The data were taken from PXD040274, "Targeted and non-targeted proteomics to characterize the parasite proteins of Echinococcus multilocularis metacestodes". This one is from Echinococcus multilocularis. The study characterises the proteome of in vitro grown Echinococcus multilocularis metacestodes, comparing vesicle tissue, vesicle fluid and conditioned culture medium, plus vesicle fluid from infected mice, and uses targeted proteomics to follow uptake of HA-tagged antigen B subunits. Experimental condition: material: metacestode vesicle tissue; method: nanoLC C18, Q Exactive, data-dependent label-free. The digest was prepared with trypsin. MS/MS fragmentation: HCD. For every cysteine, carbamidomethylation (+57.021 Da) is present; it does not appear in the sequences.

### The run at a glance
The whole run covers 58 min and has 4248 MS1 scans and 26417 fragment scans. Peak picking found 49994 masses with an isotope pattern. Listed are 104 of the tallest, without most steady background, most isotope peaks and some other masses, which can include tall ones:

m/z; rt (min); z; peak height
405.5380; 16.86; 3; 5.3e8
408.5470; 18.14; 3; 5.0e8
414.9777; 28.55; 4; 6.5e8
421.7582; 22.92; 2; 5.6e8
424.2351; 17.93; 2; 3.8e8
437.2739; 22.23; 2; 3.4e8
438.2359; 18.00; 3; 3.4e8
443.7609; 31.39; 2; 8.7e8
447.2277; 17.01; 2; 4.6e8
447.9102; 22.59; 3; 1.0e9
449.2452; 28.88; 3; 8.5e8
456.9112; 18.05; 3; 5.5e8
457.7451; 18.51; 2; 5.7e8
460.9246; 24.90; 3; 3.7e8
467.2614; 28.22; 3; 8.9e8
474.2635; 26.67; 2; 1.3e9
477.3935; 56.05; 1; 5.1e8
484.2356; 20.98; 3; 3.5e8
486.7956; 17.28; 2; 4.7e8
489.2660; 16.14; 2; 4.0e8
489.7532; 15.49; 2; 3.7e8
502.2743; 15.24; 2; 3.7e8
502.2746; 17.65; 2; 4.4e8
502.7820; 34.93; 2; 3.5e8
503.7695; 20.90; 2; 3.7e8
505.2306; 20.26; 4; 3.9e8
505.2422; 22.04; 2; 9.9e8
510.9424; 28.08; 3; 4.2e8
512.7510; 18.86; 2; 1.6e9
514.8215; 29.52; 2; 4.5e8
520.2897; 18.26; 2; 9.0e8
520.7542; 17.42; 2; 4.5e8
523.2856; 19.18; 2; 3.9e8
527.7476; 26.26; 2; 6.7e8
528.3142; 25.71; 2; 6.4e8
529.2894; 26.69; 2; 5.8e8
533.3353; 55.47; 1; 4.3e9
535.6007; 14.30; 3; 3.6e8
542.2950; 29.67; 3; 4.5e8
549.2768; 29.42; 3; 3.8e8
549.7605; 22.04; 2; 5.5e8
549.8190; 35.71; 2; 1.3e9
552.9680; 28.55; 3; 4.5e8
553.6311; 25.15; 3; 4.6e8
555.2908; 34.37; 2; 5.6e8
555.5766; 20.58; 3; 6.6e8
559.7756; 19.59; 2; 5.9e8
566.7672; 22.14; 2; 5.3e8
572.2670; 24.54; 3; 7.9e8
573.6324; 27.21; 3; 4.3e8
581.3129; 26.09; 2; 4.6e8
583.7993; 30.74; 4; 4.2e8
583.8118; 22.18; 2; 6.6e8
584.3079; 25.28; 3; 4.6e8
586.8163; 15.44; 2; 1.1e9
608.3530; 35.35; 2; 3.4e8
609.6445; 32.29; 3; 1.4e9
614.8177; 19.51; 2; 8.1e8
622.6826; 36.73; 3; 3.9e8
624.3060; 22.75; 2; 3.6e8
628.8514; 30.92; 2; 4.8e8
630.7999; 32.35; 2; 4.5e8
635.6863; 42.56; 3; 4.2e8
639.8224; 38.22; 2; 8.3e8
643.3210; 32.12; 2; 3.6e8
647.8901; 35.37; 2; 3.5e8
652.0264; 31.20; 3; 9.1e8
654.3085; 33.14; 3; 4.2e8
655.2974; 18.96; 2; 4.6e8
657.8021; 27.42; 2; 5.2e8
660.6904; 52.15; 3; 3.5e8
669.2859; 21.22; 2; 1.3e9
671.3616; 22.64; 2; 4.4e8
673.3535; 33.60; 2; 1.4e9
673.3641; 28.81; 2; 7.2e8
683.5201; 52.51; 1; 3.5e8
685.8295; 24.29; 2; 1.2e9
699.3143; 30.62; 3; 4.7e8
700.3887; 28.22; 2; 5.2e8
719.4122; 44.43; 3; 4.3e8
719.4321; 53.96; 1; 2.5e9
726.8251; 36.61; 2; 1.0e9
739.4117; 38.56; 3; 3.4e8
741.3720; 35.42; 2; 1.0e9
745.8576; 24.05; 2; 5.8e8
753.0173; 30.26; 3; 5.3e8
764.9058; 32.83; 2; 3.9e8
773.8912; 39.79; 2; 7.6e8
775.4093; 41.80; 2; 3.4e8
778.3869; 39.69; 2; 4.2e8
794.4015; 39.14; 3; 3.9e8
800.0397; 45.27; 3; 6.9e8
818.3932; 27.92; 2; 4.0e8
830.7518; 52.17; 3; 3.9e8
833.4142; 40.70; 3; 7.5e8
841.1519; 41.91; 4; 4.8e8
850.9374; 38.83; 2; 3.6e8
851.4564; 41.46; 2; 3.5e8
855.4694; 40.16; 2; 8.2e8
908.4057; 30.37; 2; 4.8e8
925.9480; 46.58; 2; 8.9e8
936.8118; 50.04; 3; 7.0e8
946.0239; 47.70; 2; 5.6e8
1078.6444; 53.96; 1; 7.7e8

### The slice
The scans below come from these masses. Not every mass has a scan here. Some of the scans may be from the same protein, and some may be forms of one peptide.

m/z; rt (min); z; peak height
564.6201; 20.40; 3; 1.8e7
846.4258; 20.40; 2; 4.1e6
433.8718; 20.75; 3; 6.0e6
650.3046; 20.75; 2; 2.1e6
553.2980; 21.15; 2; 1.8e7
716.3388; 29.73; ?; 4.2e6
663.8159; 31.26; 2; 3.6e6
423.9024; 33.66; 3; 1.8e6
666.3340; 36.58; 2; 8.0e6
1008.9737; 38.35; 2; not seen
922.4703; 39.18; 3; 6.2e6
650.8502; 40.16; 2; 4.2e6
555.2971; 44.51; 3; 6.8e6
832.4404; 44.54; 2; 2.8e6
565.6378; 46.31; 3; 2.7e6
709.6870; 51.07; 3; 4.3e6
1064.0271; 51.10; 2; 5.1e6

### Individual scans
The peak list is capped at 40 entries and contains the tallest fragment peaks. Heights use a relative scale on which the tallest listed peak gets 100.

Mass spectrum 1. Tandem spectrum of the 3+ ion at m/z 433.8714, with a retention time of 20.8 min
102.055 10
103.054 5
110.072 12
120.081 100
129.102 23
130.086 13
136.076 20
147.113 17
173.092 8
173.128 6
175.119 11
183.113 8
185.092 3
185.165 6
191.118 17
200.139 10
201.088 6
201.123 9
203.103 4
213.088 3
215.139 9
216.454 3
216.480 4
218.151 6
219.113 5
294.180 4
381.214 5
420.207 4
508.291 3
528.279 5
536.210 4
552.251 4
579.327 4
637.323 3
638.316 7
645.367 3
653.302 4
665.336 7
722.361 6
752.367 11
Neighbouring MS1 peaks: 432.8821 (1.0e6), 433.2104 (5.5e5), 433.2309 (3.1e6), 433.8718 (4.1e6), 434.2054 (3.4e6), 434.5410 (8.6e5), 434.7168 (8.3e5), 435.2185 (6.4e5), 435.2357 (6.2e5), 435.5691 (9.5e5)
Peak identities:
147.113  y(1) +K
218.151  y(2) +A
381.214  y(3) +Y
528.279  y(4) +F
665.336  y(5) +H
722.361  y(6) +G
219.113  b(2) +FA
129.102  y(1)-H2O
130.086  y(1)-NH3
200.139  y(2)-H2O
201.123  y(2)-NH3
191.118  a(2)
173.092  int(AE-CO)
201.088  int(AE)
102.055  immonium E
110.072  immonium H
120.081  immonium F
136.076  immonium Y
Putative peptide: FAETEGHFYAK
Posterior probability: 0.99

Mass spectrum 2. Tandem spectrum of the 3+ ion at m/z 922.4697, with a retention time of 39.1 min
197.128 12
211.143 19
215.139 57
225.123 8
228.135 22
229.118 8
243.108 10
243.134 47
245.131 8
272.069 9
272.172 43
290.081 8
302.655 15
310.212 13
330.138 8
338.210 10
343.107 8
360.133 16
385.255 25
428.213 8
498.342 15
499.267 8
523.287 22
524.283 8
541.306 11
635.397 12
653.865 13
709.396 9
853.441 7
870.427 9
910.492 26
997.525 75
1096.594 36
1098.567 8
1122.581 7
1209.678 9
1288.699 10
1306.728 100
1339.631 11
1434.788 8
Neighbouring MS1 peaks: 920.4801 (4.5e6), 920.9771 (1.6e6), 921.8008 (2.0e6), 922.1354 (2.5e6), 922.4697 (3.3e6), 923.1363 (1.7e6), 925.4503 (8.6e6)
Peak identities:
272.172  y(2) +PR
385.255  y(3) +L
498.342  y(4) +L
635.397  y(5) +H
910.492  y(8) +GSM
997.525  y(9) +S
499.267  y(9) 2+
1096.594  y(10) +V
1209.678  y(11) +L
1306.728  y(12) +P
653.865  y(12) 2+
1434.788  y(13) +Q
243.134  b(2) +EL
870.427  b(8)
225.123  b(2)-H2O
338.210  b(3)-H2O
523.287  b(5)-H2O
215.139  a(2)
211.143  int(PL)
228.135  int(IN)
229.118  int(VE)
243.108  int(NQ)
272.069  int(EC-H2O)
290.081  int(EC)
310.212  int(PLV)
330.138  int(SNQ)
360.133  int(CAQ)
Putative peptide: ELINASNQVECAQPLVSGSMHLLPR via the M+2 peak
Posterior probability: 0.98

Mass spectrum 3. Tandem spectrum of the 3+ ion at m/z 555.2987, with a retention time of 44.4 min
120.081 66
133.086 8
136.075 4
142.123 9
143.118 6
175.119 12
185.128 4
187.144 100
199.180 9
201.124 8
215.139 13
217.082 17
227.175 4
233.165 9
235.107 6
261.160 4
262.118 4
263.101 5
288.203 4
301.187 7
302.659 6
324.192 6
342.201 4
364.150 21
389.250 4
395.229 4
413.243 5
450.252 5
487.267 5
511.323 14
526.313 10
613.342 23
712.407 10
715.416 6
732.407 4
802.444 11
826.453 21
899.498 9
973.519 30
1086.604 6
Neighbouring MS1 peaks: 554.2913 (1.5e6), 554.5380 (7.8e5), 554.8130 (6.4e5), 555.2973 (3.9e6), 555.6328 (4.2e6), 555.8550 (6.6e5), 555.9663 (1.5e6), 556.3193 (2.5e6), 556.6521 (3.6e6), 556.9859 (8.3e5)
Peak identities:
175.119  y(1) +R
288.203  y(2) +L
389.250  y(3) +T
526.313  y(4) +H
613.342  y(5) +S
712.407  y(6) +V
826.453  y(7) +N
973.519  y(8) +F
487.267  y(8) 2+
1086.604  y(9) +L
215.139  b(2) +TI
187.144  a(2)
217.082  int(TD)
233.165  int(FL-CO)
235.107  int(DF-CO)
261.160  int(FL)
262.118  int(FN)
263.101  int(DF)
364.150  int(TDF)
120.081  immonium F
Putative peptide: TITDFLFNVSHTLR
Posterior probability: 0.99

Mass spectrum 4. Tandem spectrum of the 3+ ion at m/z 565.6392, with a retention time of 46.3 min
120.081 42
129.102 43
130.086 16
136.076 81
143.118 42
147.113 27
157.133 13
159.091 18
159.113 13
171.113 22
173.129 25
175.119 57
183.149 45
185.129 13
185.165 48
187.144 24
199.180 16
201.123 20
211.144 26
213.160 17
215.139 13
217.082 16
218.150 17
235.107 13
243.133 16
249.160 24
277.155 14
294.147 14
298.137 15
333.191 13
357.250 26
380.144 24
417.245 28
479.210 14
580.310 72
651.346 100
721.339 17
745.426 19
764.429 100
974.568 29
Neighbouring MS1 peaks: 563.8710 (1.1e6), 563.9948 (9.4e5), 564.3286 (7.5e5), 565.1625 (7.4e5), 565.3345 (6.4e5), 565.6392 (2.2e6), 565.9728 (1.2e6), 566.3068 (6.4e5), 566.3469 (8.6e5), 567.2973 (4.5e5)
Peak identities:
175.119  y(1) +R
417.245  y(3) +IE
580.310  y(4) +Y
651.346  y(5) +A
764.429  y(6) +I
974.568  y(8) +PI
479.210  b(4)
721.339  b(6) +IE
298.137  b(3)-H2O
159.113  a(2)
157.133  int(IA-CO)
183.149  int(PI-CO)
185.129  int(IA)
211.144  int(PI)
215.139  int(IE-CO)
217.082  int(SE)
235.107  int(AY)
243.133  int(IE)
249.160  int(YI-CO)
277.155  int(YI)
380.144  int(SEY)
136.076  immonium Y
Putative peptide: VSEYIEPIIAYIER
Posterior probability: 0.99

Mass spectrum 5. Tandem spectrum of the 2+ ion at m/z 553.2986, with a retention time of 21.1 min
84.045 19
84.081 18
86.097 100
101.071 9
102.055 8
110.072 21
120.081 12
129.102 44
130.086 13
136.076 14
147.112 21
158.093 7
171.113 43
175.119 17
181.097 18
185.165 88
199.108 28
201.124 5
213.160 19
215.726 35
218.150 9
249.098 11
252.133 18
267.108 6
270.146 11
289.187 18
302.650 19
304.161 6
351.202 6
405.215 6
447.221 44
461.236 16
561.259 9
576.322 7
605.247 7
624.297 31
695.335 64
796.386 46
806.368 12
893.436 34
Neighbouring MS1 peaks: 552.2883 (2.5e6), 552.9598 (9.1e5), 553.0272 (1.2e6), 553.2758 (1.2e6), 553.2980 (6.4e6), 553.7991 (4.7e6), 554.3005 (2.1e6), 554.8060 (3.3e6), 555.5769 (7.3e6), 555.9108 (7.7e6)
Peak identities:
147.112  y(1) +K
218.150  y(2) +A
289.187  y(3) +A
461.236  y(5) +GD
624.297  y(6) +Y
695.335  y(7) +A
796.386  y(8) +T
893.436  y(9) +P
447.221  y(9) 2+
213.160  b(2) +LV
129.102  y(1)-H2O
130.086  y(1)-NH3
201.124  y(2)-NH3
185.165  a(2)
171.113  int(PT-CO)
181.097  int(PT-H2O)
199.108  int(PT)
252.133  int(PTA-H2O)
270.146  int(PTA)
84.081  immonium K-NH3
86.097  immonium L/I
136.076  immonium Y
Putative peptide: LVPTAYGDAAK
Posterior probability: 0.99

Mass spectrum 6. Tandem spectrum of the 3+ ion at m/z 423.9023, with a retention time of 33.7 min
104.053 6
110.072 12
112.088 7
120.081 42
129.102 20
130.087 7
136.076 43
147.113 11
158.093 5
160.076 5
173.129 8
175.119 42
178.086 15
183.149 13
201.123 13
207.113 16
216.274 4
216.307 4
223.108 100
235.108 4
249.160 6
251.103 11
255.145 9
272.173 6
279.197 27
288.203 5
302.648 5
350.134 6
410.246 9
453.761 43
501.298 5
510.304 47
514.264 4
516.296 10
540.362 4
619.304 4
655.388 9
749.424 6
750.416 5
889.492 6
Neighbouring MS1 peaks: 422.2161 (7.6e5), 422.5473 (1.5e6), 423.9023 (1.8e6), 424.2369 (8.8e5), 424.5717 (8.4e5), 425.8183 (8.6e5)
Peak identities:
175.119  y(1) +R
279.197  y(4) 2+ +IIR
410.246  y(6) 2+ +FD
453.761  y(7) 2+ +S
510.304  y(8) 2+ +I
251.103  b(2) +SY
158.093  y(1)-NH3
540.362  y(4)-NH3
655.388  y(5)-NH3
889.492  y(7)-NH3
501.298  y(8)-H2O 2+
223.108  a(2)
173.129  int(IS-CO)
201.123  int(IS)
207.113  int(SF-CO)
235.108  int(SF)
350.134  int(SFD)
112.088  immonium R-NH3
120.081  immonium F
136.076  immonium Y
Putative peptide: SYISFDIIRR
Posterior probability: 0.99

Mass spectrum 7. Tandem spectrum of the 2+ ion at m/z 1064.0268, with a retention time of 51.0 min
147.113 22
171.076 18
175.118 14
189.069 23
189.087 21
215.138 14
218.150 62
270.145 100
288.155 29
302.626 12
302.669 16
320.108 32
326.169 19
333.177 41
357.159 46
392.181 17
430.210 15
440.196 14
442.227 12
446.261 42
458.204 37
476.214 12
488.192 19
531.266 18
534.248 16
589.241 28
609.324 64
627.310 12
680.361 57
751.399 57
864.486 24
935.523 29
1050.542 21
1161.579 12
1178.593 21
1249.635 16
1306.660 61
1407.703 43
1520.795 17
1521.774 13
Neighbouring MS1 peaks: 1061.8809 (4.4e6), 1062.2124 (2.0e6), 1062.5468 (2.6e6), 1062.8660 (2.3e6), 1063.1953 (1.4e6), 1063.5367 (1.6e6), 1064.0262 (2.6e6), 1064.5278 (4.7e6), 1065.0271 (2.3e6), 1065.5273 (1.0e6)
Peak identities:
147.113  y(1) +K
218.150  y(2) +A
333.177  y(3) +D
446.261  y(4) +L
609.324  y(5) +Y
680.361  y(6) +A
751.399  y(7) +A
864.486  y(8) +L
935.523  y(9) +A
1050.542  y(10) +D
1178.593  y(11) +Q
1249.635  y(12) +A
1306.660  y(13) +G
1407.703  y(14) +T
1520.795  y(15) +L
189.087  b(2) +TS
288.155  b(3) +V
476.214  b(5) +MG
1161.579  y(11)-NH3
171.076  b(2)-H2O
270.145  b(3)-H2O
458.204  b(5)-H2O
589.241  b(6)-H2O
189.069  int(MG)
215.138  int(LT)
320.108  int(MGM)
392.181  int(YLD)
Putative peptide: TSVMGMLTGAQDALAAYLDAK
Posterior probability: 0.99

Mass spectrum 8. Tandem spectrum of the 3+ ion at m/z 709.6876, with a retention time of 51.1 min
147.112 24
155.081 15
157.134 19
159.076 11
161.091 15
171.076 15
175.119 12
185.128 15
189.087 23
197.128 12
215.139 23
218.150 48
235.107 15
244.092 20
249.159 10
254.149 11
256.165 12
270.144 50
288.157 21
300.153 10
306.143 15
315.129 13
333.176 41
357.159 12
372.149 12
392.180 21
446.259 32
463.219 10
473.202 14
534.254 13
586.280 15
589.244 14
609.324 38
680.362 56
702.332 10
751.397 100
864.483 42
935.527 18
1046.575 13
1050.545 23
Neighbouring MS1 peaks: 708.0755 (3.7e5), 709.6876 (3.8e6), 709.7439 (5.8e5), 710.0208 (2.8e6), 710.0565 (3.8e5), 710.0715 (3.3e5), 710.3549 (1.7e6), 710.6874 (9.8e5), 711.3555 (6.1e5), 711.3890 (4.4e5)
Same neutral mass as scan 7, at another charge and at about the same time. Shared peaks include that scan's y(3), y(4), y(5), y(6), y(7), y(8), y(9) and y(10).
Peak identities:
147.112  y(1) +K
218.150  y(2) +A
333.176  y(3) +D
446.259  y(4) +L
609.324  y(5) +Y
680.362  y(6) +A
751.397  y(7) +A
864.483  y(8) +L
935.527  y(9) +A
1050.545  y(10) +D
189.087  b(2) +TS
288.157  b(3) +V
171.076  b(2)-H2O
270.144  b(3)-H2O
589.244  b(6)-H2O
702.332  b(7)-H2O
161.091  a(2)
157.134  int(AL-CO)
159.076  int(TG)
185.128  int(AL)
197.128  int(LT-H2O)
215.139  int(LT)
235.107  int(AY)
244.092  int(QD)
256.165  int(ALA)
300.153  int(DAL)
306.143  int(AAY)
315.129  int(AQD)
372.149  int(GAQD)
392.180  int(YLD)
463.219  int(AYLD)
Putative peptide: TSVMGMLTGAQDALAAYLDAK
Posterior probability: 0.99

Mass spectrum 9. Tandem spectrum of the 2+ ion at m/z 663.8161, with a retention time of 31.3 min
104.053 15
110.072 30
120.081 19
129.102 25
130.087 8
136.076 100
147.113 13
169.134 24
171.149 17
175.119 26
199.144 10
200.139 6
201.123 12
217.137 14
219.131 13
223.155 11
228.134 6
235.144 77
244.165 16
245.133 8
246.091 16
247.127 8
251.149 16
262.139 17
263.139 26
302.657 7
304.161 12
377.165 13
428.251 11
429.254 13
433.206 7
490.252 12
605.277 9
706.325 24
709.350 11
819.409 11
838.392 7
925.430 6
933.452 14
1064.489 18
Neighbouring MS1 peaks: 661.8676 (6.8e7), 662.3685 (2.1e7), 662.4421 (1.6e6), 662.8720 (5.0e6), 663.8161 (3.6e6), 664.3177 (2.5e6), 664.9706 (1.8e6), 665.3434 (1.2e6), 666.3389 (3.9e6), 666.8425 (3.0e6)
Peak identities:
147.113  y(1) +K
262.139  y(2) +D
377.165  y(3) +D
490.252  y(4) +I
605.277  y(5) +D
706.325  y(6) +T
819.409  y(7) +I
933.452  y(8) +N
1064.489  y(9) +M
263.139  b(2) +YV
129.102  y(1)-H2O
130.087  y(1)-NH3
235.144  a(2)
200.139  int(NI-CO)
228.134  int(NI)
246.091  int(MN)
104.053  immonium M
136.076  immonium Y
Putative peptide: YVMNITDIDDK
Posterior probability: 0.99

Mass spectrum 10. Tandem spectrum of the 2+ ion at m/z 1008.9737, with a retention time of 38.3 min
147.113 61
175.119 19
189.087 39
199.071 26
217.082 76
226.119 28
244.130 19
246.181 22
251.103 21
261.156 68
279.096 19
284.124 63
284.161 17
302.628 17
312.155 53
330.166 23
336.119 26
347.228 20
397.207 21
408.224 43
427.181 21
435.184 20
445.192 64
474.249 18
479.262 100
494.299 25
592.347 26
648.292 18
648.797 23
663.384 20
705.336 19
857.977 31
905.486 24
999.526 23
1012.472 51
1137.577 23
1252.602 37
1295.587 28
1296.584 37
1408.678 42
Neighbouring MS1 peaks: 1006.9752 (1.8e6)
Peak identities:
147.113  y(1) +K
261.156  y(2) +N
408.224  y(3) +F
479.262  y(4) +A
592.347  y(5) +I
663.384  y(6) +A
905.486  y(8) +NQ
1137.577  y(10) +TM
1252.602  y(11) +D
1408.678  y(13) +GV
217.082  b(2) +DT
330.166  b(3) +L
445.192  b(4) +D
244.130  y(2)-NH3
199.071  b(2)-H2O
312.155  b(3)-H2O
427.181  b(4)-H2O
189.087  a(2)
251.103  int(DY-CO)
279.096  int(DY)
336.119  int(DYG)
Putative peptide: DTLDYGVDTMNQAIAFNK via the M+1 peak
Posterior probability: 0.99

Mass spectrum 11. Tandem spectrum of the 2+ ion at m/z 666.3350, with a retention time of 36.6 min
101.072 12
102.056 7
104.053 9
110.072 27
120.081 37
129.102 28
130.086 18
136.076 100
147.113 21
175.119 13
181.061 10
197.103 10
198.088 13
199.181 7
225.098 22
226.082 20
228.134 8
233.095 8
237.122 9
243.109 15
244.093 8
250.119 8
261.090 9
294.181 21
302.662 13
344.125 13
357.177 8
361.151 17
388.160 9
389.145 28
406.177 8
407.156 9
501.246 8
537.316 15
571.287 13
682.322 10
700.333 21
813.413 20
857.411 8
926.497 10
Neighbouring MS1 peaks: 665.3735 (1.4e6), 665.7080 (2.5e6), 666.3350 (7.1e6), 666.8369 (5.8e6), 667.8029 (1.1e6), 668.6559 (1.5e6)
Peak identities:
147.113  y(1) +K
294.181  y(2) +F
571.287  y(4) +NY
700.333  y(5) +E
813.413  y(6) +I
926.497  y(7) +L
243.109  b(2) +QN
406.177  b(3) +Y
129.102  y(1)-H2O
130.086  y(1)-NH3
682.322  y(5)-H2O
225.098  b(2)-H2O
226.082  b(2)-NH3
388.160  b(3)-H2O
389.145  b(3)-NH3
501.246  b(4)-H2O
857.411  b(7)-H2O
101.072  a(1)
244.093  int(EN)
357.177  int(IEN)
407.156  int(ENY)
102.056  immonium E
120.081  immonium F
136.076  immonium Y
Putative peptide: QNYLIENYFK
Posterior probability: 0.99

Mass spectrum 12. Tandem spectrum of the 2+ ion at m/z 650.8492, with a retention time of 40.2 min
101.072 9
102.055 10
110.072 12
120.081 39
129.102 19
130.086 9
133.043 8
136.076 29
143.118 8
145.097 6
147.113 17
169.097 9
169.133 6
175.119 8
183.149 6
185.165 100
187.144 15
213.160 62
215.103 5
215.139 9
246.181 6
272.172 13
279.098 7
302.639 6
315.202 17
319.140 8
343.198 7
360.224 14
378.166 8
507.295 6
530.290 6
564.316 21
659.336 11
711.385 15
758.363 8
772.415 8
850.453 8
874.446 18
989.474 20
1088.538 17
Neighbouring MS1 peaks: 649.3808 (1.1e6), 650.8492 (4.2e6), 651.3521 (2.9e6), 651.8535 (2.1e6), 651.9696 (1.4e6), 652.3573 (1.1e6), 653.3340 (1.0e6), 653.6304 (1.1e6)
Peak identities:
147.113  y(1) +K
246.181  y(2) +V
360.224  y(3) +N
507.295  y(4) +F
564.316  y(5) +G
711.385  y(6) +F
874.446  y(7) +Y
989.474  y(8) +D
1088.538  y(9) +V
213.160  b(2) +VL
129.102  y(1)-H2O
130.086  y(1)-NH3
343.198  y(3)-NH3
185.165  a(2)
215.103  int(VD)
279.098  int(DY)
319.140  int(GFN)
378.166  int(VDY)
120.081  immonium F
136.076  immonium Y
Putative peptide: VLVDYFGFNVK
Posterior probability: 0.99

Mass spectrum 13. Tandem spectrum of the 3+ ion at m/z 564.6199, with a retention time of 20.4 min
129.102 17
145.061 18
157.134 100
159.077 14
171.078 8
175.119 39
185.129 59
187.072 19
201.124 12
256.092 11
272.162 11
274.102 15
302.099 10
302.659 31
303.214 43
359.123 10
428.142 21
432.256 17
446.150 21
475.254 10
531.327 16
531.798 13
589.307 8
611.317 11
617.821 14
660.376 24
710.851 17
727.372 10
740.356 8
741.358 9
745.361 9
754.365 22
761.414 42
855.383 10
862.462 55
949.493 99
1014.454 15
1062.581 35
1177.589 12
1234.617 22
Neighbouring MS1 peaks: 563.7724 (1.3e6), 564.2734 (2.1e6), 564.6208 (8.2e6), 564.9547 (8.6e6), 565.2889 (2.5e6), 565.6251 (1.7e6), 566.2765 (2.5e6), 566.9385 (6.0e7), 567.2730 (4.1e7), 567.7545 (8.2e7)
Peak identities:
175.119  y(1) +R
303.214  y(2) +K
432.256  y(3) +E
531.327  y(4) +V
660.376  y(5) +E
761.414  y(6) +T
862.462  y(7) +T
949.493  y(8) +S
475.254  y(8) 2+
1062.581  y(9) +L
531.798  y(9) 2+
589.307  y(10) 2+ +D
1234.617  y(11) +G
617.821  y(11) 2+
710.851  y(13) 2+ +GE
754.365  y(14) 2+ +S
185.129  b(2) +LA
272.162  b(3) +S
745.361  y(14)-H2O 2+
157.134  a(2)
145.061  int(SG)
159.077  int(AS)
187.072  int(GE)
201.124  int(LS)
256.092  int(SGE-H2O)
274.102  int(SGE)
302.099  int(EGD)
359.123  int(GEGD)
Putative peptide: LASGEGDLSTTEVEKR
Posterior probability: 0.99

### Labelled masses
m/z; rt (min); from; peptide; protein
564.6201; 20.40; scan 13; LASGEGDLSTTEVEKR; cysteine--tRNA ligase (A0A068Y759)
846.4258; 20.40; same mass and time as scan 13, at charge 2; LASGEGDLSTTEVEKR; cysteine--tRNA ligase (A0A068Y759)
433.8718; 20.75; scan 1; FAETEGHFYAK; cysteine--tRNA ligase (A0A068Y759)
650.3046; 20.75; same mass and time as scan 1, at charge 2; FAETEGHFYAK; cysteine--tRNA ligase (A0A068Y759)
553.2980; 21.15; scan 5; LVPTAYGDAAK; cysteine--tRNA ligase (A0A068Y759)
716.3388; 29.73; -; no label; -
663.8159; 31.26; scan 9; YVMNITDIDDK; cysteine--tRNA ligase (A0A068Y759)
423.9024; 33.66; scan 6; SYISFDIIRR; cysteine--tRNA ligase (A0A068Y759)
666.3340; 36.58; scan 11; QNYLIENYFK; cysteine--tRNA ligase (A0A068Y759)
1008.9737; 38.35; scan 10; DTLDYGVDTMNQAIAFNK via the M+1 peak; cysteine--tRNA ligase (A0A068Y759)
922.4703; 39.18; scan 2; ELINASNQVECAQPLVSGSMHLLPR via the M+2 peak; cysteine--tRNA ligase (A0A068Y759)
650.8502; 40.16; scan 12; VLVDYFGFNVK; cysteine--tRNA ligase (A0A068Y759)
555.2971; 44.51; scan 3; TITDFLFNVSHTLR; cysteine--tRNA ligase (A0A068Y759)
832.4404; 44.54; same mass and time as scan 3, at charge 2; TITDFLFNVSHTLR; cysteine--tRNA ligase (A0A068Y759)
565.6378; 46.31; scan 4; VSEYIEPIIAYIER; cysteine--tRNA ligase (A0A068Y759)
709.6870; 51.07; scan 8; TSVMGMLTGAQDALAAYLDAK; cysteine--tRNA ligase (A0A068Y759)
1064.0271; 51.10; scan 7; TSVMGMLTGAQDALAAYLDAK; cysteine--tRNA ligase (A0A068Y759)

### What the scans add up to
- Scans 1, 2, 3, 4, 5, 6, 7, 8, 9, 10, 11, 12 and 13: 12 peptides of cysteine--tRNA ligase (EmuJ_000793800, A0A068Y759). These scans cover residues 64-95, 115-124, 174-194, 234-247, 269-306, 431-462 and 511-535 of its 858 residues.